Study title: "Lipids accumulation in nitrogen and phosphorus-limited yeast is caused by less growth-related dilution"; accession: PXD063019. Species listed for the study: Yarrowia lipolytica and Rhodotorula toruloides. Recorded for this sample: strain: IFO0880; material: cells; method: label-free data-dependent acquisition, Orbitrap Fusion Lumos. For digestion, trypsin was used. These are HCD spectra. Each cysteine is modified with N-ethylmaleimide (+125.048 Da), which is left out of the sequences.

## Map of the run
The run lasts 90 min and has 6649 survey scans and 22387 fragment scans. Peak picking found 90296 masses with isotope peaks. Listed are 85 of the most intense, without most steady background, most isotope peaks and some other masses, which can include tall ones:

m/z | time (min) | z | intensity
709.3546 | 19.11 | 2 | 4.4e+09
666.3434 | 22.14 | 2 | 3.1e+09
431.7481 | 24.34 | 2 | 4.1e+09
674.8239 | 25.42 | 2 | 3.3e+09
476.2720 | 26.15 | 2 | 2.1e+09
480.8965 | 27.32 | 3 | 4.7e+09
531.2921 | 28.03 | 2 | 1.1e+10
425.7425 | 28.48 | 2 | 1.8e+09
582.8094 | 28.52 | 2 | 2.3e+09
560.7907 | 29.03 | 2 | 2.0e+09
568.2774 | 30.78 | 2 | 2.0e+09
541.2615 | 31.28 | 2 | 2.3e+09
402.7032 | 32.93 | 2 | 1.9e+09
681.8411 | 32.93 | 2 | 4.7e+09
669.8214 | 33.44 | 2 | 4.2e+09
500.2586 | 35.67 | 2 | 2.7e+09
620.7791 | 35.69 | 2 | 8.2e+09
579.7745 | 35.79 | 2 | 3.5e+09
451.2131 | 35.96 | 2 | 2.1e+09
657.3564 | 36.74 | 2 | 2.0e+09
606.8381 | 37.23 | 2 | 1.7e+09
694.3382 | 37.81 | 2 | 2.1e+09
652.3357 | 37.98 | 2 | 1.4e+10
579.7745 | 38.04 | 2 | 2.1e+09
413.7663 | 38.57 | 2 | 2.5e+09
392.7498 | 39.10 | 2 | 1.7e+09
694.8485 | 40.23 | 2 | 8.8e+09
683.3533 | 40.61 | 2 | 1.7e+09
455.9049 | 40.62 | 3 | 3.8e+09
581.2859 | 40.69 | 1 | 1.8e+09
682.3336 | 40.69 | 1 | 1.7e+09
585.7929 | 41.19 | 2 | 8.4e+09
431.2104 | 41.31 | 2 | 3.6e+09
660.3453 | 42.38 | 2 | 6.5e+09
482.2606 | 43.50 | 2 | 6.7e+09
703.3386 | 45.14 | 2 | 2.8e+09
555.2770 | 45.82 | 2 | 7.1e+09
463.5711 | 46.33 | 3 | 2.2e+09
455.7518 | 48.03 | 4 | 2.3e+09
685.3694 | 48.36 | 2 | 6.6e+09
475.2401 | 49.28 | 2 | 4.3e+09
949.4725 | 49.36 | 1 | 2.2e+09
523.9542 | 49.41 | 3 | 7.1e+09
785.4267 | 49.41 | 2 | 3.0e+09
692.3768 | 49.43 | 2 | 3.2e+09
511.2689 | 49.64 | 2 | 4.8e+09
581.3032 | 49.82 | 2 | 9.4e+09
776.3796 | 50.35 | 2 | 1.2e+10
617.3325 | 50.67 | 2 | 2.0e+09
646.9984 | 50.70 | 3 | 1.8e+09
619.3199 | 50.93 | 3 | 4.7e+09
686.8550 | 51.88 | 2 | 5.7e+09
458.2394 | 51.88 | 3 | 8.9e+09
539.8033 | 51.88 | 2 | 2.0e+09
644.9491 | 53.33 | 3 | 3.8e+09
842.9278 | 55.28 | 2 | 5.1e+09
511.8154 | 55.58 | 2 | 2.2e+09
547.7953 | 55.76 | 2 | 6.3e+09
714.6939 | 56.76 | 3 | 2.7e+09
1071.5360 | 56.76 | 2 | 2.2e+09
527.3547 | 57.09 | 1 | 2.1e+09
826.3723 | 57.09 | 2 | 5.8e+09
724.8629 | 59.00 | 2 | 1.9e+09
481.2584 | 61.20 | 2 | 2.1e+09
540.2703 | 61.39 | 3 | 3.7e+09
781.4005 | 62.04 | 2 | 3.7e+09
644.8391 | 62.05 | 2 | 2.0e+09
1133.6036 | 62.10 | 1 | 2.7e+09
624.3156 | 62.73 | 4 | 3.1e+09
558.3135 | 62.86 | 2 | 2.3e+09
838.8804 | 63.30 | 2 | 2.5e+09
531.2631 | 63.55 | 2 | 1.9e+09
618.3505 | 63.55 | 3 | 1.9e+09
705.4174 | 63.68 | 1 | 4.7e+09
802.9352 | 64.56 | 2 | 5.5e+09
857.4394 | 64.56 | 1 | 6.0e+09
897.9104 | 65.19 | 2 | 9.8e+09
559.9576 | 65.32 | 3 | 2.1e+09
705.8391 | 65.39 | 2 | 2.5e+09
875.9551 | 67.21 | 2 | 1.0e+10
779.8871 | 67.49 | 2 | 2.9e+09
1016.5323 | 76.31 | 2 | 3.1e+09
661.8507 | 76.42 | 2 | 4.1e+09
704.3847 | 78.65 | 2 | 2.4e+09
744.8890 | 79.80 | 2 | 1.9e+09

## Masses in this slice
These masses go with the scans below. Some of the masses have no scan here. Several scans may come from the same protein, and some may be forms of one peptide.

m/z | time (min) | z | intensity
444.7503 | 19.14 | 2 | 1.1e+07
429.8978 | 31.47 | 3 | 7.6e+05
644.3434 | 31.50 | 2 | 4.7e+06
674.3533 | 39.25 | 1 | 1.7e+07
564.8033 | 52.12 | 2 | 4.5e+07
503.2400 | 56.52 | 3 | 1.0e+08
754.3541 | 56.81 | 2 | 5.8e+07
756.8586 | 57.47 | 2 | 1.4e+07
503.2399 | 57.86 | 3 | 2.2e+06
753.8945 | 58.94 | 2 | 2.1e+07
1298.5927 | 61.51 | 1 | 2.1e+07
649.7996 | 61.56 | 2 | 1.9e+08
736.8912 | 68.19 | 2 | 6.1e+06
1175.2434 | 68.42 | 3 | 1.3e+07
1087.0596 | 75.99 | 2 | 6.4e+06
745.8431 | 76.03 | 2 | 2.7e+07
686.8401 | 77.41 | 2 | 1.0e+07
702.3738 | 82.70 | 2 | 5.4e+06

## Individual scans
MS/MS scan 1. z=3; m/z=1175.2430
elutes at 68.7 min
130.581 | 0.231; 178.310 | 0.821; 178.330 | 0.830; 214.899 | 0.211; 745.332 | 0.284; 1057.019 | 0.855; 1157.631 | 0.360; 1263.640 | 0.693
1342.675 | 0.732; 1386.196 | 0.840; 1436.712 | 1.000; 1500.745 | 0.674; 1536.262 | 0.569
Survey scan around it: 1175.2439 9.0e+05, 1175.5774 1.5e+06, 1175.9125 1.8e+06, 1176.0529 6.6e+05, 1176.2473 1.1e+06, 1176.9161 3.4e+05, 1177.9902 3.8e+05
Fragment matches:
mz,ion
1057.019,y21²⁺
1263.640,y26²⁺
1342.675,y28²⁺
1386.196,y29²⁺
1436.712,y30²⁺
1500.745,y31²⁺
1536.262,y32²⁺
Possible sequences:
1. AAYFAQTSGTGTAALPAENAVSNPDSAFAVTRPGGR: toss-up
Source protein: Serine/arginine repetitive matrix protein 2 (FGENESH: predicted gene_7.178, A0A0K3CH58), if the peptide is right

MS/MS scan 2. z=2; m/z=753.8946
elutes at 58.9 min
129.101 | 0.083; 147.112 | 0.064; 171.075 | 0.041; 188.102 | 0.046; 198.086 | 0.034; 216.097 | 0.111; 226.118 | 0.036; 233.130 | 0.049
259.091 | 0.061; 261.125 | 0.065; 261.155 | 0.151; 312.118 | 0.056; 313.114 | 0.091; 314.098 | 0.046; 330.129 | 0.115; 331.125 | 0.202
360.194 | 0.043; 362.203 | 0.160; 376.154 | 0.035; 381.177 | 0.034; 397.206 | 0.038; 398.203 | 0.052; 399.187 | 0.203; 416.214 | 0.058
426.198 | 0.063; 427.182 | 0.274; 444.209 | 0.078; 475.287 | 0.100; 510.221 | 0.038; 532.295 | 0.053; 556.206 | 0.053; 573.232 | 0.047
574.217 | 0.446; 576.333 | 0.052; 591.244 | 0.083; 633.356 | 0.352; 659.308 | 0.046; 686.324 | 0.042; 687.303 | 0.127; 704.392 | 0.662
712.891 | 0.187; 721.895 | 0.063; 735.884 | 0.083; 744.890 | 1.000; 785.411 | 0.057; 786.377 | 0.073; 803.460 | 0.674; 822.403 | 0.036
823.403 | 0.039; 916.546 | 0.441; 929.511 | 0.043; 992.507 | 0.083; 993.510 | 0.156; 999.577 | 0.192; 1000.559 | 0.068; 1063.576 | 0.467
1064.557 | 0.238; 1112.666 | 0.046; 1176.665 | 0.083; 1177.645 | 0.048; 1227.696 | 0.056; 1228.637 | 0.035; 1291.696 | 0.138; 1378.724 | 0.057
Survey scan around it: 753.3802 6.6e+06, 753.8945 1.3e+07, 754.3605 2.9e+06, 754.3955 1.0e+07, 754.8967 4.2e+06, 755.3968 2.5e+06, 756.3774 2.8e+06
Fragment matches:
mz,ion
129.101,y1-H2O
147.112,y1
188.102,a2
198.086,b2-H2O
216.097,b2
233.130,int. IM[+15.9949]-CO
261.125,int. IM[+15.9949]
261.155,y2
313.114,b3-H2O
314.098,b3-NH3
331.125,b3
360.194,int. M[+15.9949]IV
362.203,y3
376.154,int. DIM[+15.9949]
416.214,a4
426.198,b4-H2O
427.182,b4-NH3
444.209,b4
475.287,y4
532.295,y10²⁺
573.232,b5-H2O
574.217,b5-NH3
576.333,y5
591.244,b5
633.356,y6
686.324,b6-H2O
687.303,b6-NH3
704.392,y7
721.895,precursor-CH4SO²⁺
744.890,precursor-H2O²⁺
786.377,b7-NH3
803.460,y8
916.546,y9
999.577,y10-CH4SO
1063.576,y10
1112.666,y11-CH4SO
1176.665,y11
1227.696,y12-CH4SO
1291.696,y12
1378.724,y13
Possible sequences:
1. QSDIM[+15.9949]IVAGTLTNK: near certain
Source protein: NADH-ubiquinone oxidoreductase 20 kDa subunit (AAT19DRAFT_8699, A0A2T0AHZ3)

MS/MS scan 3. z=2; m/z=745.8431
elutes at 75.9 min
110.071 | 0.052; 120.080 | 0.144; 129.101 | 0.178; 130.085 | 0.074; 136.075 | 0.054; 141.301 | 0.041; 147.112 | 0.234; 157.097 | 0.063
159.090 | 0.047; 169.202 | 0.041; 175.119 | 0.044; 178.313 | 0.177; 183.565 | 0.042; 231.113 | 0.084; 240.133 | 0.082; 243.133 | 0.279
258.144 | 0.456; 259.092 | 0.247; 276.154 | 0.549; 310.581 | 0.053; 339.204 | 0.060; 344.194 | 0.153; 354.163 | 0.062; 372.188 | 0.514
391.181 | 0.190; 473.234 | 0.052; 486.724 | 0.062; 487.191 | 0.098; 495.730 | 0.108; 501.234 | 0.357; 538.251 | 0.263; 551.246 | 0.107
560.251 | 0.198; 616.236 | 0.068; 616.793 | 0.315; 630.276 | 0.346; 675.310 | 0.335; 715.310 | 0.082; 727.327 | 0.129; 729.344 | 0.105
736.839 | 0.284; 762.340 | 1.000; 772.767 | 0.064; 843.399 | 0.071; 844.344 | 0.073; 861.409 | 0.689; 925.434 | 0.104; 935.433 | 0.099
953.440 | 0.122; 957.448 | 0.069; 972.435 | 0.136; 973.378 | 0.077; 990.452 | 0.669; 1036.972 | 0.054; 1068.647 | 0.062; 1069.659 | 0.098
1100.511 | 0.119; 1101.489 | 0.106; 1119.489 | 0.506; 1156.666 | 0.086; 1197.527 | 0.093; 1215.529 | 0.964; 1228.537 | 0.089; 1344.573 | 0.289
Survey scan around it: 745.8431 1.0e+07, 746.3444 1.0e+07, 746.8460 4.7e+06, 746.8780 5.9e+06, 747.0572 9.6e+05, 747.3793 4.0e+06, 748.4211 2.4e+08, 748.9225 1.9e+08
Fragment matches:
mz,ion
110.071,H immonium
120.080,F immonium
129.101,y1-H2O
130.085,y1-NH3
147.112,y1
231.113,a2
243.133,int. LE
258.144,y2-H2O
259.092,int. EE
276.154,y2
344.194,a3
372.188,b3
391.181,y3
486.724,y8-H2O²⁺
487.191,int. SHFD
495.730,y8²⁺
501.234,b4
538.251,y4
551.246,y9-H2O²⁺
560.251,y9²⁺
616.793,y10²⁺
630.276,b5
675.310,y5
729.344,b6
736.839,precursor-H2O²⁺
762.340,y6
843.399,y7-H2O
861.409,y7
925.434,a8
935.433,b8-H2O
953.440,b8
972.435,y8-H2O
990.452,y8
1100.511,b9
1101.489,y9-H2O
1119.489,y9
1197.527,b10-H2O
1215.529,b10
1344.573,b11
Possible sequences:
1. [-17.0265]-QFLEEVSHFDEK: near certain
Source protein: UDP-N-acetylglucosamine diphosphorylase (FGENESH: predicted gene_1.634, A0A0K3C7I8)

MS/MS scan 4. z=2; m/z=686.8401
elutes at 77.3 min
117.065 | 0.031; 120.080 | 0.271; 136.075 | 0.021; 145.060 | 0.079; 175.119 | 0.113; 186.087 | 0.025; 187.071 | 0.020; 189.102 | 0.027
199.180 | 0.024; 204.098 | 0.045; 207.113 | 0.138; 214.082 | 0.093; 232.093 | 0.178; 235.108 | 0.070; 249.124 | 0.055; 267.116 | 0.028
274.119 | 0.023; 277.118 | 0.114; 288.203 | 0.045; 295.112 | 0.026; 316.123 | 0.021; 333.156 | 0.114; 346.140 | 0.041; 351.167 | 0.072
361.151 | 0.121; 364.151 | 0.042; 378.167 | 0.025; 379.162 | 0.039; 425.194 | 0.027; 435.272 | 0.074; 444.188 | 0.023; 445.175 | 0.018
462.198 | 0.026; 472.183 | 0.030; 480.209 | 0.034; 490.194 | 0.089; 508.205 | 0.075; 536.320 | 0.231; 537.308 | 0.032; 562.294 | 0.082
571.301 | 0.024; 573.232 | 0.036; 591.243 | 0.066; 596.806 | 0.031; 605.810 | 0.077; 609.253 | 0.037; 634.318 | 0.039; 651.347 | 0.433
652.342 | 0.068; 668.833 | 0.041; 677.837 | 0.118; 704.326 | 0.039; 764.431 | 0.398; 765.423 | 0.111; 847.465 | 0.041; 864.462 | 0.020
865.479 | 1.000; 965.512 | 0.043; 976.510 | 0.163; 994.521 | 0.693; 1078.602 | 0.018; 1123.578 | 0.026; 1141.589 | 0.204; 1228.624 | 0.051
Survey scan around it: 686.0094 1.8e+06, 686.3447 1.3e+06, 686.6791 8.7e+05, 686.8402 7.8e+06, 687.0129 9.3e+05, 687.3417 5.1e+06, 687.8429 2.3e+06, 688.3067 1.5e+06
Fragment matches:
mz,ion
117.065,a2
120.080,F immonium
145.060,b2
175.119,y1
204.098,a3
207.113,int. SF-CO
214.082,b3-H2O
232.093,b3
235.108,int. SF
249.124,int. TF
277.118,int. FE
288.203,y2
346.140,int. SFE-H2O
351.167,a4
361.151,b4-H2O
364.151,int. SFE
378.167,int. FET
379.162,b4
435.272,y3
480.209,a5
490.194,b5-H2O
508.205,b5
536.320,y4
562.294,y9-H2O²⁺
571.301,y9²⁺
591.243,b6-H2O
605.810,y10-H2O²⁺
609.253,b6
634.318,y5-NH3
651.347,y5
677.837,precursor-H2O²⁺
704.326,b7-H2O
764.431,y6
847.465,y7-H2O
865.479,y7
976.510,y8-H2O
994.521,y8
1123.578,y9-H2O
1141.589,y9
1228.624,y10
Possible sequences:
1. SGSFETLDTFLR: near certain
Source protein: GID complex catalytic subunit 2 (FGENESH: predicted gene_12.318, A0A0K3CNP7)

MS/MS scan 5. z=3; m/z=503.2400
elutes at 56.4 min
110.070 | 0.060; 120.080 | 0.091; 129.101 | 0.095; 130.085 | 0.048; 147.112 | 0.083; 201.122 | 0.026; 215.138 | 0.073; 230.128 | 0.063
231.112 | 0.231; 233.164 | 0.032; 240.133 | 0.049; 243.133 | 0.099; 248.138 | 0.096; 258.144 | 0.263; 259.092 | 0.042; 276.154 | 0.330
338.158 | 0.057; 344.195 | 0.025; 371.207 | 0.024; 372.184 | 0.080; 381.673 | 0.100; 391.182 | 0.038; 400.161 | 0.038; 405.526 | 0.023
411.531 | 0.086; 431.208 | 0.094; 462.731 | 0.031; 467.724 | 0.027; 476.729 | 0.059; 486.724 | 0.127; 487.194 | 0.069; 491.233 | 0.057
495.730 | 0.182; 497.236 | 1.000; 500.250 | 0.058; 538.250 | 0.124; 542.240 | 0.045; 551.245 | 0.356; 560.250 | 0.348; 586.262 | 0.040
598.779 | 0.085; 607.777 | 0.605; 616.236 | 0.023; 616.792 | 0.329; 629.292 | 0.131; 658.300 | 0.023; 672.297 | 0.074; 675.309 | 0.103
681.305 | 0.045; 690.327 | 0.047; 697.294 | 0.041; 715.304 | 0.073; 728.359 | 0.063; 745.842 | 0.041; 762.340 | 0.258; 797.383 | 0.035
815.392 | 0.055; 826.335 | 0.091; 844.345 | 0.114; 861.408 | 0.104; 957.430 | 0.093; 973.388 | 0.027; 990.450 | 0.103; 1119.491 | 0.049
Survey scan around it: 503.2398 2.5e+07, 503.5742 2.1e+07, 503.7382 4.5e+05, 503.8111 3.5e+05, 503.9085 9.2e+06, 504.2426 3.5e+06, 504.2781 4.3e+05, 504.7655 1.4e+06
Against scan 3, this peptide measures about 17.03 Da heavier. The peaks in common include that scan's y4, y5, y6, y7, y8, y8²⁺, y9 and y9²⁺.
Fragment matches:
mz,ion
110.070,H immonium
120.080,F immonium
129.101,y1-H2O
130.085,y1-NH3
147.112,y1
215.138,int. LE-CO
243.133,int. LE
248.138,a2
258.144,y2-H2O
259.092,int. EE
276.154,y2
338.158,y5²⁺
371.207,b3-H2O
381.673,y6²⁺
391.182,y3
400.161,int. HFD
411.531,y10³⁺
431.208,y7²⁺
476.729,b8-H2O²⁺
486.724,y8-H2O²⁺
487.194,int. SHFD
495.730,y8²⁺
497.236,precursor-H2O³⁺
500.250,b4-H2O
538.250,y4
551.245,y9-H2O²⁺
560.250,y9²⁺
607.777,b10-H2O²⁺
629.292,b5-H2O
672.297,b11-H2O²⁺
675.309,y5
681.305,b11²⁺
690.327,y11²⁺
728.359,b6-H2O
762.340,y6
815.392,b7-H2O
861.408,y7
990.450,y8
1119.491,y9
Possible sequences:
1. QFLEEVSHFDEK: near certain
Source protein: UDP-N-acetylglucosamine diphosphorylase (FGENESH: predicted gene_1.634, A0A0K3C7I8)

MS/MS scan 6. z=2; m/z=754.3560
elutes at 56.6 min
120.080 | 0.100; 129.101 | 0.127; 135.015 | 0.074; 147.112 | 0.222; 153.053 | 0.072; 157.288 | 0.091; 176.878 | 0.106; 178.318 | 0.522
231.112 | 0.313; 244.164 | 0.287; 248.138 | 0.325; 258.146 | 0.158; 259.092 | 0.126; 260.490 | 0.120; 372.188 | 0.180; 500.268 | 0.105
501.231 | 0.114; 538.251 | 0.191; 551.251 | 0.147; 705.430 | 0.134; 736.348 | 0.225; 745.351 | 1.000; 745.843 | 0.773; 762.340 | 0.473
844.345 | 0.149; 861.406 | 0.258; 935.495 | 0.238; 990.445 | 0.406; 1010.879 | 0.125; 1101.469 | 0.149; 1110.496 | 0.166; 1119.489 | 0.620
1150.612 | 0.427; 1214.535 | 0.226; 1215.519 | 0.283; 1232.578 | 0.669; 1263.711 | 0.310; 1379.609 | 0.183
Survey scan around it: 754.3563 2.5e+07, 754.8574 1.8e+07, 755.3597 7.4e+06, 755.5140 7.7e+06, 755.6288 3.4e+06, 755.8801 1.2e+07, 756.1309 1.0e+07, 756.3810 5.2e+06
The same neutral mass as scan 5, in a different charge state and at about the same time. Shared peaks include that scan's y1, y4, y6, y7, y8 and y9.
Fragment matches:
mz,ion
120.080,F immonium
129.101,y1-H2O
147.112,y1
248.138,a2
258.146,y2-H2O
259.092,int. EE
372.188,b3-NH3
501.231,b4-NH3
538.251,y4
551.251,y9-H2O²⁺
745.351,precursor-H2O²⁺
745.843,precursor-NH3²⁺
762.340,y6
861.406,y7
990.445,y8
1101.469,y9-H2O
1119.489,y9
1214.535,b10-H2O
1215.519,b10-NH3
Possible sequences:
1. QFLEEVSHFDEK: near certain
Source protein: UDP-N-acetylglucosamine diphosphorylase (FGENESH: predicted gene_1.634, A0A0K3C7I8)

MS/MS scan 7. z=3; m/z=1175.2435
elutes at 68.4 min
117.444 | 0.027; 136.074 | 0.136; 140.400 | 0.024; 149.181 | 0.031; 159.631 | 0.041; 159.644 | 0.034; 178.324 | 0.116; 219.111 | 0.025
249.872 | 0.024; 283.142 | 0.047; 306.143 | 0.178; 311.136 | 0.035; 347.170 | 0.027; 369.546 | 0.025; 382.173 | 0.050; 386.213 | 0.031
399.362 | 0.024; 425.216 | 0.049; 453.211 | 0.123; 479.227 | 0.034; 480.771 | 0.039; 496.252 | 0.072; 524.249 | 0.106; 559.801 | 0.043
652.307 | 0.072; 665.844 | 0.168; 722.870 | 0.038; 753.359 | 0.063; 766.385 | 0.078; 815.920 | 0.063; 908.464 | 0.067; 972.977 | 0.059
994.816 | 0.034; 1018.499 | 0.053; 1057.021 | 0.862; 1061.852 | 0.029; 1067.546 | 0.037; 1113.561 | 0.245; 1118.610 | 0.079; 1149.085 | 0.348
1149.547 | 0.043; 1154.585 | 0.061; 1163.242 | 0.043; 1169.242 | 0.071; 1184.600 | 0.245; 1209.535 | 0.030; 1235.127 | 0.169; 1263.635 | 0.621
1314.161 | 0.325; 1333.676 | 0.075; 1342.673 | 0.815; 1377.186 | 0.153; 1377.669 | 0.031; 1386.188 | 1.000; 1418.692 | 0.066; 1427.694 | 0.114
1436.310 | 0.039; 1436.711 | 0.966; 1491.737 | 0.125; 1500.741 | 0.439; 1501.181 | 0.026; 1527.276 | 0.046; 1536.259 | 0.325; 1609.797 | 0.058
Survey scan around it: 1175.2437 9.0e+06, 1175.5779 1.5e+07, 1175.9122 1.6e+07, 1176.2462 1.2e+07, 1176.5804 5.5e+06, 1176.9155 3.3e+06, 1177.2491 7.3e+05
Fragment matches:
mz,ion
136.074,Y immonium
219.111,int. FA
283.142,int. YF-CO
306.143,b3
311.136,int. YF
347.170,int. FAQ
382.173,int. AYF
386.213,y4
425.216,a4
453.211,b4
480.771,y9²⁺
496.252,a5
524.249,b5
559.801,y11²⁺
652.307,b6
665.844,y13²⁺
722.870,y14²⁺
753.359,b7
766.385,y15²⁺
815.920,y16²⁺
908.464,y18²⁺
972.977,y19²⁺
1057.021,y21²⁺
1113.561,y22²⁺
1118.610,y11
1149.085,y23²⁺
1169.242,precursor-H2O³⁺
1184.600,y24²⁺
1235.127,y25²⁺
1263.635,y26²⁺
1314.161,y27²⁺
1333.676,y28-H2O²⁺
1342.673,y28²⁺
1377.186,y29-H2O²⁺
1377.669,y29-NH3²⁺
1386.188,y29²⁺
1427.694,y14-NH3
1436.711,y30²⁺
1500.741,y31²⁺
1536.259,y32²⁺
1609.797,y33²⁺
Possible sequences:
1. AAYFAQTSGTGTAALPAENAVSNPDSAFAVTRPGGR: near certain
Source protein: Serine/arginine repetitive matrix protein 2 (FGENESH: predicted gene_7.178, A0A0K3CH58)

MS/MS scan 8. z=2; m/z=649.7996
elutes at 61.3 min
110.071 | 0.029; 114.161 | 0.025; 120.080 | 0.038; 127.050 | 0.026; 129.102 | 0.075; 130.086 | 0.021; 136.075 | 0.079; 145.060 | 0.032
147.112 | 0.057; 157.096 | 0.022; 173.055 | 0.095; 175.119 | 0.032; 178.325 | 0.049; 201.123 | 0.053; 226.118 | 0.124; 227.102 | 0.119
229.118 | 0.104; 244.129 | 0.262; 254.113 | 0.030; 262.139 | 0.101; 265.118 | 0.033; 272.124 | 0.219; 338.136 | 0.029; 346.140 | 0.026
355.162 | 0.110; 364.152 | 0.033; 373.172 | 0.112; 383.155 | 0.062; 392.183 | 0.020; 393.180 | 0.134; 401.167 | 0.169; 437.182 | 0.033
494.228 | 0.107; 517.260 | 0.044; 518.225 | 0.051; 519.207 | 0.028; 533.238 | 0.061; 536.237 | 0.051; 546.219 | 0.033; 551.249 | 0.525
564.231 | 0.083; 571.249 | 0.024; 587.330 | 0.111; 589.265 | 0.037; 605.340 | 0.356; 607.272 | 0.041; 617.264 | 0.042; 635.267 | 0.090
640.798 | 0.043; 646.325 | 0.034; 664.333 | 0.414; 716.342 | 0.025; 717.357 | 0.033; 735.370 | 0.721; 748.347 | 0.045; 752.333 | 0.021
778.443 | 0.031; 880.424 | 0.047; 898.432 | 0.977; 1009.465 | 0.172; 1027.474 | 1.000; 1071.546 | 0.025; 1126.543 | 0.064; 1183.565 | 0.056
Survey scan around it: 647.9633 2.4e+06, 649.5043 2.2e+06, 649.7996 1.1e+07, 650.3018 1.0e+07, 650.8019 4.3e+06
Fragment matches:
mz,ion
129.102,y1-H2O
130.086,y1-NH3
136.075,Y immonium
145.060,a2
147.112,y1
157.096,int. GV
173.055,b2
201.123,int. VE-CO
229.118,int. VE
244.129,a3
254.113,b3-H2O
262.139,y2
272.124,b3
346.140,int. EYA-H2O
364.152,int. EYA
373.172,a4
383.155,b4-H2O
392.183,int. VEY
393.180,y3
401.167,b4
494.228,y4
533.238,y5-H2O
536.237,a5
546.219,b5-H2O
551.249,y5
564.231,b5
607.272,a6
635.267,b6
640.798,precursor-H2O²⁺
646.325,y6-H2O
664.333,y6
717.357,y7-H2O
735.370,y7
748.347,b7
880.424,y8-H2O
898.432,y8
1009.465,y9-H2O
1027.474,y9
1126.543,y10
1183.565,y11
Possible sequences:
1. N[+0.9840]GVEYALGTMDK: near certain
Source protein: NADH-ubiquinone oxidoreductase 20 kDa subunit (AAT19DRAFT_8699, A0A2T0AHZ3)

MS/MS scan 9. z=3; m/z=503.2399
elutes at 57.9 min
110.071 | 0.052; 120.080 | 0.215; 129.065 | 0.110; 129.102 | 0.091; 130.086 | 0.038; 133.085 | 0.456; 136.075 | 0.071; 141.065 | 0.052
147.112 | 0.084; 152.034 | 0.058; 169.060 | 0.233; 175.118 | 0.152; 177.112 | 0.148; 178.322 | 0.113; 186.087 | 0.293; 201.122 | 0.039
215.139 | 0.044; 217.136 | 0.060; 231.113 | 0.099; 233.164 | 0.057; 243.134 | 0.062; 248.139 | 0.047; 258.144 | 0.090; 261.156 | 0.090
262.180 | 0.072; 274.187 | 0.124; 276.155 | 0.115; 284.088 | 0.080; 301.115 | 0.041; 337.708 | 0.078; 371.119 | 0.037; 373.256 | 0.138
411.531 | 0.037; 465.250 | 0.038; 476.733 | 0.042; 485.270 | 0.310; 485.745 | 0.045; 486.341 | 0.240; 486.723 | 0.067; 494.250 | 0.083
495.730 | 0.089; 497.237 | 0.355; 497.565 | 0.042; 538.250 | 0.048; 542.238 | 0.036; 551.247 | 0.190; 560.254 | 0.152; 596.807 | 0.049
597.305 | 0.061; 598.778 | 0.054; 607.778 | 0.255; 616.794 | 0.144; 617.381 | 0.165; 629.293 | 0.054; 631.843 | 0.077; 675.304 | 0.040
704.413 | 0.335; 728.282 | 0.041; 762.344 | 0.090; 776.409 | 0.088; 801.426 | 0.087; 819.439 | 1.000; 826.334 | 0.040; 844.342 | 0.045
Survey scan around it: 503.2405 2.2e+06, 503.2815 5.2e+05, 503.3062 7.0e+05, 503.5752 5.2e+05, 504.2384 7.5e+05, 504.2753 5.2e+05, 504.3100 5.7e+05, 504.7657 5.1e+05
The same precursor as scan 5. The peaks in common include scan 5's y1, y2, y4, y5, y6, y8²⁺, y9²⁺ and y10³⁺.
Fragment matches:
mz,ion
110.071,H immonium
120.080,F immonium
129.102,y1-H2O
130.086,y1-NH3
147.112,y1
248.139,a2
258.144,y2-H2O
276.155,y2
411.531,y10³⁺
476.733,b8-H2O²⁺
486.723,y8-H2O²⁺
495.730,y8²⁺
497.237,precursor-H2O³⁺
497.565,precursor-NH3³⁺
538.250,y4
551.247,y9-H2O²⁺
560.254,y9²⁺
607.778,b10-H2O²⁺
616.794,b10²⁺
629.293,b5-H2O
675.304,y5
762.344,y6
Possible sequences:
1. QFLEEVSHFDEK: near certain
Source protein: UDP-N-acetylglucosamine diphosphorylase (FGENESH: predicted gene_1.634, A0A0K3C7I8)

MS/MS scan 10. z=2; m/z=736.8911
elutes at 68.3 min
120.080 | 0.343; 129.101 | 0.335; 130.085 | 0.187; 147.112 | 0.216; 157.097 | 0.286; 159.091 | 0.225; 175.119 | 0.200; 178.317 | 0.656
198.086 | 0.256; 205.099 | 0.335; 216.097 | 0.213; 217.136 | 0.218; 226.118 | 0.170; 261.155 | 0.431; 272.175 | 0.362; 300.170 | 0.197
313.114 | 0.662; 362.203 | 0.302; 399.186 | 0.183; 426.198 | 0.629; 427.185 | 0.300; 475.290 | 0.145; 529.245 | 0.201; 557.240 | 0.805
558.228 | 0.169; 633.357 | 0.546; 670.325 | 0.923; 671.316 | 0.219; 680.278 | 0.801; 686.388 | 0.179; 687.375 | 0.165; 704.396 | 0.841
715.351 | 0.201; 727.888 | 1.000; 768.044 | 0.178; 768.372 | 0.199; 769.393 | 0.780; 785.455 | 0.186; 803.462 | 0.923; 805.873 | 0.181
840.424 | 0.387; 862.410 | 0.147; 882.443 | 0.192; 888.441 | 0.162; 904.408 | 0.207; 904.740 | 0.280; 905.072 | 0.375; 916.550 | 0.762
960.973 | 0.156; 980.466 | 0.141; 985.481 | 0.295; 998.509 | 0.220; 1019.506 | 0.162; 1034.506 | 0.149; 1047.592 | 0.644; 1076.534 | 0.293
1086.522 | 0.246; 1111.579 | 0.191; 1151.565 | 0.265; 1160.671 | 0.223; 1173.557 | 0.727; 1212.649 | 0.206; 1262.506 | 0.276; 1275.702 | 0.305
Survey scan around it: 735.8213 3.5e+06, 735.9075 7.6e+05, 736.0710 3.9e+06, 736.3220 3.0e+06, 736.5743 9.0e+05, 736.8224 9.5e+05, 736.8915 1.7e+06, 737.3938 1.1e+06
Against scan 2, this peptide measures about 34.01 Da lighter. Recurring here: that scan's y1, y2, y3, y4, y6, y7, y8 and y9. Moved by the same mass: that scan's b5 to 557.240.
Fragment matches:
mz,ion
129.101,y1-H2O
130.085,y1-NH3
147.112,y1
198.086,b2-H2O
216.097,b2
261.155,y2
313.114,b3
362.203,y3
426.198,b4
475.290,y4
529.245,a5
557.240,b5
633.357,y6
670.325,b6
686.388,y7-H2O
687.375,y7-NH3
704.396,y7
727.888,precursor-H2O²⁺
769.393,b7
785.455,y8-H2O
803.462,y8
840.424,b8
916.550,y9
998.509,b10
1047.592,y10
1111.579,b11
1160.671,y11
1212.649,b12
Possible sequences:
1. QSD[-18.0106]IMIVAGTLTNK: toss-up
2. QS[-18.0106]DIMIVAGTLTNK: long shot
Source protein: NADH-ubiquinone oxidoreductase 20 kDa subunit (AAT19DRAFT_8699, A0A2T0AHZ3)

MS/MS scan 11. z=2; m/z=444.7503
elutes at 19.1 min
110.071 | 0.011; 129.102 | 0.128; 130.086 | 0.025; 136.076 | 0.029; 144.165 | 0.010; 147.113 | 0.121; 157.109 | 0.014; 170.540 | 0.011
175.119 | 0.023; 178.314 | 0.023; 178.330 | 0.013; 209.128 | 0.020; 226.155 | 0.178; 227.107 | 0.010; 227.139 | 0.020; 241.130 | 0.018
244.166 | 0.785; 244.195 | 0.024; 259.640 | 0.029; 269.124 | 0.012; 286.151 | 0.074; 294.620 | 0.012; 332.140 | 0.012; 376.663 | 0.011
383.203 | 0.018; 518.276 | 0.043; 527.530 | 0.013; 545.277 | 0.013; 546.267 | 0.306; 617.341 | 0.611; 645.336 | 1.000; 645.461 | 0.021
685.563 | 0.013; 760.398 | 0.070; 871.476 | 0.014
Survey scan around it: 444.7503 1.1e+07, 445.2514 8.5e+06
Fragment matches:
mz,ion
129.102,y1-H2O
130.086,y1-NH3
136.076,Y immonium
147.113,y1
226.155,y2-H2O
227.139,y2-NH3
244.166,y2
269.124,b2-NH3
286.151,b2
383.203,b3
546.267,b4
617.341,a5
645.336,b5
Possible sequences:
1. REPYVPK: near certain
Source protein: BY PROTMAP: gi|472585968|gb|EMS23510.1| mitochondrial small subunit ribosomal protein S28 [Rhodosporidium toruloides NP11] gi|647395634|emb|CDR37213.1| RHTO0S02e12090g1_1 [Rhodosporidium toruloides] (FGENESH: predicted gene_5.165, A0A0K3CAI3)

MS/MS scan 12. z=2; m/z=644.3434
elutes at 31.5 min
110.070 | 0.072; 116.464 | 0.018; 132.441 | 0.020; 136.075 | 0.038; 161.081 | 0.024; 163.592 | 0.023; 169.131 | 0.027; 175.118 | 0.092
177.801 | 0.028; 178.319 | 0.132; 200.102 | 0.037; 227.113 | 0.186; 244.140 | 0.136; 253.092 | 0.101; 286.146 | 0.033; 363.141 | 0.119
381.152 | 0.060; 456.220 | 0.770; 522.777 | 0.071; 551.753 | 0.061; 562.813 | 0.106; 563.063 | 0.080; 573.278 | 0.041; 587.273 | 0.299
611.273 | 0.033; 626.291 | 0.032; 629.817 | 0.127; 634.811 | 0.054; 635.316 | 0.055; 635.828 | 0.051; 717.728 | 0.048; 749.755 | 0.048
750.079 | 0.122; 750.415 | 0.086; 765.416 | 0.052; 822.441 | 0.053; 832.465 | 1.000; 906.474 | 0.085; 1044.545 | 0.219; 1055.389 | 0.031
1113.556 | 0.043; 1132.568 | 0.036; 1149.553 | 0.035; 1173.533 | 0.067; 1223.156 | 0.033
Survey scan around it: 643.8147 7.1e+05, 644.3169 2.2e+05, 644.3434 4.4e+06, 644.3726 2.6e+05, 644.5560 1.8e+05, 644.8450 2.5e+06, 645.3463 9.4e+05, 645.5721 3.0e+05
Fragment matches:
mz,ion
136.075,Y immonium
175.118,y1
227.113,b2-NH3
244.140,b2
286.146,y2-NH3
456.220,b4
522.777,y9²⁺
635.316,b6-NH3
635.828,precursor-NH3²⁺
765.416,b7
822.441,b8
832.465,y7
1044.545,y9
1113.556,b10
Possible sequences:
1. SRPDPVLGYQR: near certain
Source protein: BY PROTMAP: gi|472585968|gb|EMS23510.1| mitochondrial small subunit ribosomal protein S28 [Rhodosporidium toruloides NP11] gi|647395634|emb|CDR37213.1| RHTO0S02e12090g1_1 [Rhodosporidium toruloides] (FGENESH: predicted gene_5.165, A0A0K3CAI3)

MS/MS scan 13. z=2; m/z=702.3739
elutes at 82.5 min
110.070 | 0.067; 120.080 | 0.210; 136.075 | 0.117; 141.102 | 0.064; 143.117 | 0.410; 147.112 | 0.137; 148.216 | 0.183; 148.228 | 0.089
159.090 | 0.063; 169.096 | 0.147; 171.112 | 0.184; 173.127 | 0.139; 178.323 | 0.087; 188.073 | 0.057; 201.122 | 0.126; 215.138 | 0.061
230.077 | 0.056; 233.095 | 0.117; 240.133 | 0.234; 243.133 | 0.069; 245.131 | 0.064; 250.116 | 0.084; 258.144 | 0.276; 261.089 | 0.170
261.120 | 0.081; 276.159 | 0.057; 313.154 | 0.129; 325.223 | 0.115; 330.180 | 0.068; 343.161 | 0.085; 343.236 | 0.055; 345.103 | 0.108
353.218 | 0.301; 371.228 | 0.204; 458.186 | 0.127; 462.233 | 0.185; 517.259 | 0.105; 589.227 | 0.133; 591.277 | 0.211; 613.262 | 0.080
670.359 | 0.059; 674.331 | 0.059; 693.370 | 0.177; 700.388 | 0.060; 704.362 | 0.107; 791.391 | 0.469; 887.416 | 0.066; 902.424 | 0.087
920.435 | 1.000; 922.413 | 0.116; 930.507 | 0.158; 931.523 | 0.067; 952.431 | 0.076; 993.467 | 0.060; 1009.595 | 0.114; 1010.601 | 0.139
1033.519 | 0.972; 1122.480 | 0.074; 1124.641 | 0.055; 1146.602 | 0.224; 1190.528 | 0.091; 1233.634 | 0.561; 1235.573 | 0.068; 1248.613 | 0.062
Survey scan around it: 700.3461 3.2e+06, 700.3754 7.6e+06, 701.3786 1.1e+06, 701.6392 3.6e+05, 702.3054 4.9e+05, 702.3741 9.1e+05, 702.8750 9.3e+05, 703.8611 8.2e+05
Fragment matches:
mz,ion
143.117,a2
147.112,y1
159.090,W immonium
171.112,b2
173.127,int. IS-CO
201.122,int. IS
215.138,int. IE-CO
240.133,b3-H2O
243.133,int. IE
258.144,b3
276.159,y2
343.236,a4
353.218,b4-H2O
371.228,b4
462.233,y3
517.259,y8²⁺
591.277,y4
693.370,precursor-H2O²⁺
700.388,b7
704.362,y5
791.391,y6
902.424,y7-H2O
920.435,y7
1033.519,y8
1146.602,y9
1233.634,y10
Possible sequences:
1. GISLIESLEWEK: near certain
Source protein: Serine/arginine repetitive matrix protein 2 (FGENESH: predicted gene_7.178, A0A0K3CH58)

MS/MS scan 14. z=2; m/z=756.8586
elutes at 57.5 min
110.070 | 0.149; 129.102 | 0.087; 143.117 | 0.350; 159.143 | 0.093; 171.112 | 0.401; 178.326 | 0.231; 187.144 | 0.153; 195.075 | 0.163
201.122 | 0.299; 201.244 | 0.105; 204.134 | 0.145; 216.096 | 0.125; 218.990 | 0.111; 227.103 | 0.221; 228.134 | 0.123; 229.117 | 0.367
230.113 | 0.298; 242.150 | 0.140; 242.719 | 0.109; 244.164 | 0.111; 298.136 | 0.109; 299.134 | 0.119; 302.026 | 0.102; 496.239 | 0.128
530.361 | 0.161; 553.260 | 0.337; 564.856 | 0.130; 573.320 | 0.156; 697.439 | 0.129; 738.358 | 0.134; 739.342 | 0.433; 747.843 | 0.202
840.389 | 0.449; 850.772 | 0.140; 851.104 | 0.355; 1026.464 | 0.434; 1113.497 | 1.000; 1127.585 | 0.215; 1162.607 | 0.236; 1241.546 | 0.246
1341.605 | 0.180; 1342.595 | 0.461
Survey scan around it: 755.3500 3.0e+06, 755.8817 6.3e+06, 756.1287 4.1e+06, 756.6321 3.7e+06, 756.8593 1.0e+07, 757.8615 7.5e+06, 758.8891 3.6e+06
Fragment matches:
mz,ion
129.102,y1-H2O
143.117,a2
171.112,b2
201.122,int. VT
204.134,y2
216.096,int. QS
230.113,int. TQ
244.164,a3
496.239,y4
553.260,y5
739.342,y6
747.843,precursor-H2O²⁺
840.389,y7
1026.464,y8
1113.497,y9
1241.546,y10
1342.595,y11
Possible sequences:
1. AVTQSWTWGYEGK: near certain
Source protein: BY PROTMAP: gi|472584941|gb|EMS22516.1| sterol metabolism-related protein [Rhodosporidium toruloides NP11] gi|647400924|emb|CDR46779.1| RHTO0S13e01640g1_1 [Rhodosporidium toruloides] (FGENESH: predicted gene_16.125, A0A0K3CQG4)

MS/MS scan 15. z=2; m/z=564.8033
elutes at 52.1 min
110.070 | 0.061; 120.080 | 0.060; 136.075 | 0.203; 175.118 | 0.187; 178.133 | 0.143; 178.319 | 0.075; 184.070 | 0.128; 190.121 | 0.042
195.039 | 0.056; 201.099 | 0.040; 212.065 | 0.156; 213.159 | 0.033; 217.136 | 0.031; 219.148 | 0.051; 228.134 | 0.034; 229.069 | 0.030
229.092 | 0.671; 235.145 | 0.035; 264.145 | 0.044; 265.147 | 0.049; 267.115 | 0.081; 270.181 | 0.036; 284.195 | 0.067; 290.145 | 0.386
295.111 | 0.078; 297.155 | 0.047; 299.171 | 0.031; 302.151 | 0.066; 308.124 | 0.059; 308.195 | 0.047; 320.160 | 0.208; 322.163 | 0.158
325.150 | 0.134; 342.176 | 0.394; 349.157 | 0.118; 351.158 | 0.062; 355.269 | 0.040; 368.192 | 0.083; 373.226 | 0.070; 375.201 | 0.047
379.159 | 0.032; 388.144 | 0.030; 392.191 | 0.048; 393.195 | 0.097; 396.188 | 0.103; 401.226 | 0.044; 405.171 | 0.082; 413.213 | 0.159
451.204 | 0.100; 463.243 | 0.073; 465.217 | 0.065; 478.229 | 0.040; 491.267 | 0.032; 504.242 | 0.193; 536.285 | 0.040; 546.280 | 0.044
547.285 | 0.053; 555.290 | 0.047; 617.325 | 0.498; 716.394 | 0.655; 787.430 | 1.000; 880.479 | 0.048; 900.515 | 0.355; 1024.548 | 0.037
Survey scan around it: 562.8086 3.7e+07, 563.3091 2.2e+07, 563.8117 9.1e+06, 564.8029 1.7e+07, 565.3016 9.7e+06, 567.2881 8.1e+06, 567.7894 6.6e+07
Fragment matches:
mz,ion
175.118,y1
201.099,a2
212.065,b2-NH3
213.159,int. VL
228.134,int. NL
229.092,b2
284.195,int. LAV
290.145,y2
299.171,int. NLA
325.150,b3-NH3
342.176,b3
388.144,y3-NH3
396.188,b4-NH3
405.171,y3
413.213,b4
504.242,y4
617.325,y5
716.394,y6
787.430,y7
900.515,y8
Possible sequences:
1. NNLAVLVDDR: near certain
Source protein: tRNA-splicing endonuclease subunit Sen34 (FGENESH: predicted gene_7.242, A0A0K3CLB9)

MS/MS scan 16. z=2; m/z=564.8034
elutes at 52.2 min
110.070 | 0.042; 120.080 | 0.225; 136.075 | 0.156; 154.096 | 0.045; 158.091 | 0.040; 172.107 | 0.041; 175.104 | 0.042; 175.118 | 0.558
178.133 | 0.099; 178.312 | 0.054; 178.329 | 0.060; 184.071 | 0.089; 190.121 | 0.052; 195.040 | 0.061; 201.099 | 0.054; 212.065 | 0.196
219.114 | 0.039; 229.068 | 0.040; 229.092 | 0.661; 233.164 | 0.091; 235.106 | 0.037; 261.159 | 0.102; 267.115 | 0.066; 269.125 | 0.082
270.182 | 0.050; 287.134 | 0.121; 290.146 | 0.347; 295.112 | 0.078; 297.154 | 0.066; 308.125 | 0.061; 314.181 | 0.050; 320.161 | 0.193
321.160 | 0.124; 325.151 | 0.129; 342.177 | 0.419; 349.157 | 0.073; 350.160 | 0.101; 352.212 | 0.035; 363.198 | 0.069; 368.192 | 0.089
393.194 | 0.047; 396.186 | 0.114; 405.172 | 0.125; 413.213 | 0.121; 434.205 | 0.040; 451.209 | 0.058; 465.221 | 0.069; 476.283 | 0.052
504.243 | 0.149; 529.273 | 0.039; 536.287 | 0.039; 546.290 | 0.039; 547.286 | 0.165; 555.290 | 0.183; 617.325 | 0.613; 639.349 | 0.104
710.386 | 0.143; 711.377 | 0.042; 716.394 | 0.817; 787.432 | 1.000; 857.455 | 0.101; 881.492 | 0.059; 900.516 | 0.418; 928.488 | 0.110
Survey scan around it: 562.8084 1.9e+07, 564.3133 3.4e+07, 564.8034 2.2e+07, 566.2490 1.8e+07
Same precursor as scan 15 and at about the same time. Shared peaks include that scan's y1, y2, y3, y4, y5, y6, y7 and y8.
Fragment matches:
mz,ion
158.091,y1-NH3
175.118,y1
201.099,a2
212.065,b2-NH3
229.092,b2
290.146,y2
314.181,a3
325.151,b3-NH3
342.177,b3
396.186,b4-NH3
405.172,y3
413.213,b4
504.243,y4
617.325,y5
716.394,y6
787.432,y7
900.516,y8
Possible sequences:
1. NNLAVLVDDR: near certain
Source protein: tRNA-splicing endonuclease subunit Sen34 (FGENESH: predicted gene_7.242, A0A0K3CLB9)
Further peaks fit a co-eluting peptide: QAAFAYLTSR, 2+, precursor 564.29. Ions: y3 363.198, y4 476.283, y5 639.349, y6 710.386, y7 857.455, y8 928.488

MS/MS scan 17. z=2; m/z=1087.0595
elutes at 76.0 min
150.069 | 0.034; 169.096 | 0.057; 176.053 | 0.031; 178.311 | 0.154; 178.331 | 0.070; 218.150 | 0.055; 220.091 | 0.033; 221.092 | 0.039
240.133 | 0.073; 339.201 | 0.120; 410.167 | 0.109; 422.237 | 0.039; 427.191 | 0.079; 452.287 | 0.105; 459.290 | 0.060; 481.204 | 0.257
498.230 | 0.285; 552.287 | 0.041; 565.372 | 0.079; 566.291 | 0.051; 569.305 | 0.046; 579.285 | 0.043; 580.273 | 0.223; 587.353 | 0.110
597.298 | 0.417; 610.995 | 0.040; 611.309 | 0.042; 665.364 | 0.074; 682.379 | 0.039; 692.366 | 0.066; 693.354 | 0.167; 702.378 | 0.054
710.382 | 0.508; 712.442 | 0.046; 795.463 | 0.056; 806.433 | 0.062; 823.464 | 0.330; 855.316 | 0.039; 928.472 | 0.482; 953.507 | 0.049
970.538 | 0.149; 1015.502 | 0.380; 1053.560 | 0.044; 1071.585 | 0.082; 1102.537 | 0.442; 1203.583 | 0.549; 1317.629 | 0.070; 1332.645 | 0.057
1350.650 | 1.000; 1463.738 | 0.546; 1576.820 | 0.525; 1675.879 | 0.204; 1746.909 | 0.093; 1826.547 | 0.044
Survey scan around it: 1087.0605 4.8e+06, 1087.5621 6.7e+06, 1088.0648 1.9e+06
Fragment matches:
mz,ion
169.096,int. PA
218.150,y2
240.133,int. PAA
339.201,int. PAAV
410.167,b5-NH3
427.191,b5
452.287,int. PAAVL
459.290,y4
481.204,b6-NH3
498.230,b6
565.372,int. PAAVLI
569.305,a7
579.285,b7-H2O
580.273,b7-NH3
587.353,y5
597.298,b7
692.366,b8-H2O
693.354,b8-NH3
702.378,y6
710.382,b8
806.433,b9-NH3
823.464,b9
928.472,y8
953.507,b10-NH3
970.538,b10
1015.502,y9
1053.560,b11-H2O
1071.585,b11
1102.537,y10
1203.583,y11
1332.645,y12-H2O
1350.650,y12
1463.738,y13
1576.820,y14
1675.879,y15
1746.909,y16
Possible sequences:
1. SGNPAAVLIFTSSPEDQQLAK: near certain
Source protein: BY PROTMAP: gi|472582038|gb|EMS19740.1| phenazine biosynthesis PhzC/PhzF family protein [Rhodosporidium toruloides NP11] gi|647394371|emb|CDR35600.1| RHTO0S01e02982g1_1 [Rhodosporidium toruloides] (FGENESH: predicted gene_10.225, A0A0K3CLE8)

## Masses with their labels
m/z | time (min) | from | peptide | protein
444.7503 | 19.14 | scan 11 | REPYVPK | BY PROTMAP: gi|472585968|gb|EMS23510.1| mitochondrial small subunit ribosomal protein S28 [Rhodosporidium toruloides NP11] gi|647395634|emb|CDR37213.1| RHTO0S02e12090g1_1 [Rhodosporidium toruloides] (A0A0K3CAI3)
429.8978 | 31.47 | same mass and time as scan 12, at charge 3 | SRPDPVLGYQR | BY PROTMAP: gi|472585968|gb|EMS23510.1| mitochondrial small subunit ribosomal protein S28 [Rhodosporidium toruloides NP11] gi|647395634|emb|CDR37213.1| RHTO0S02e12090g1_1 [Rhodosporidium toruloides] (A0A0K3CAI3)
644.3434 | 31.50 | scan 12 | SRPDPVLGYQR | BY PROTMAP: gi|472585968|gb|EMS23510.1| mitochondrial small subunit ribosomal protein S28 [Rhodosporidium toruloides NP11] gi|647395634|emb|CDR37213.1| RHTO0S02e12090g1_1 [Rhodosporidium toruloides] (A0A0K3CAI3)
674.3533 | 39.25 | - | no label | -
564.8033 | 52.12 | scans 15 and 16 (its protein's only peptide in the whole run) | NNLAVLVDDR | tRNA-splicing endonuclease subunit Sen34 (A0A0K3CLB9) (rests on one peptide)
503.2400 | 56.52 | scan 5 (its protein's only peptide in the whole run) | QFLEEVSHFDEK | UDP-N-acetylglucosamine diphosphorylase (A0A0K3C7I8) (rests on one peptide)
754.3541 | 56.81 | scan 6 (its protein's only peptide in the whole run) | QFLEEVSHFDEK | UDP-N-acetylglucosamine diphosphorylase (A0A0K3C7I8) (rests on one peptide)
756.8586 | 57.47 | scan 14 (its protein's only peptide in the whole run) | AVTQSWTWGYEGK | BY PROTMAP: gi|472584941|gb|EMS22516.1| sterol metabolism-related protein [Rhodosporidium toruloides NP11] gi|647400924|emb|CDR46779.1| RHTO0S13e01640g1_1 [Rhodosporidium toruloides] (A0A0K3CQG4) (rests on one peptide)
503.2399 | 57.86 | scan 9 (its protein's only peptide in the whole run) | QFLEEVSHFDEK | UDP-N-acetylglucosamine diphosphorylase (A0A0K3C7I8) (rests on one peptide)
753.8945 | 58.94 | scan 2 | QSDIM[+15.9949]IVAGTLTNK | NADH-ubiquinone oxidoreductase 20 kDa subunit (A0A2T0AHZ3)
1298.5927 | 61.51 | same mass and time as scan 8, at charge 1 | N[+0.9840]GVEYALGTMDK | NADH-ubiquinone oxidoreductase 20 kDa subunit (A0A2T0AHZ3)
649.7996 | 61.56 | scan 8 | N[+0.9840]GVEYALGTMDK | NADH-ubiquinone oxidoreductase 20 kDa subunit (A0A2T0AHZ3)
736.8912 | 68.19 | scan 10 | QSD[-18.0106]IMIVAGTLTNK (site uncertain) | NADH-ubiquinone oxidoreductase 20 kDa subunit (A0A2T0AHZ3)
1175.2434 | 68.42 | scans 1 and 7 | AAYFAQTSGTGTAALPAENAVSNPDSAFAVTRPGGR | Serine/arginine repetitive matrix protein 2 (A0A0K3CH58)
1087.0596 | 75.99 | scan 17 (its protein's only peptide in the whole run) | SGNPAAVLIFTSSPEDQQLAK | BY PROTMAP: gi|472582038|gb|EMS19740.1| phenazine biosynthesis PhzC/PhzF family protein [Rhodosporidium toruloides NP11] gi|647394371|emb|CDR35600.1| RHTO0S01e02982g1_1 [Rhodosporidium toruloides] (A0A0K3CLE8) (rests on one peptide)
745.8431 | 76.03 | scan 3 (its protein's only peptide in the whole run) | [-17.0265]-QFLEEVSHFDEK | UDP-N-acetylglucosamine diphosphorylase (A0A0K3C7I8) (rests on one peptide)
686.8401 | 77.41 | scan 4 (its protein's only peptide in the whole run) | SGSFETLDTFLR | GID complex catalytic subunit 2 (A0A0K3CNP7) (rests on one peptide)
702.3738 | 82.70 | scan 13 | GISLIESLEWEK | Serine/arginine repetitive matrix protein 2 (A0A0K3CH58)

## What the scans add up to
- Scans 2, 8 and 10: 2 peptides of NADH-ubiquinone oxidoreductase 20 kDa subunit (AAT19DRAFT_8699, A0A2T0AHZ3). These scans cover residues 116-127 and 174-187 of its 409 residues.
- Scans 7 and 13: 2 peptides of Serine/arginine repetitive matrix protein 2 (FGENESH: predicted gene_7.178, A0A0K3CH58). These scans cover residues 166-201 and 239-250 of its 626 residues. Scan 1 may belong here too.
- Scans 11 and 12: 2 peptides of BY PROTMAP: gi|472585968|gb|EMS23510.1| mitochondrial small subunit ribosomal protein S28 [Rhodosporidium toruloides NP11] gi|647395634|emb|CDR37213.1| RHTO0S02e12090g1_1 [Rhodosporidium toruloides] (FGENESH: predicted gene_5.165, A0A0K3CAI3). These scans cover residues 79-89 and 151-157 of its 337 residues.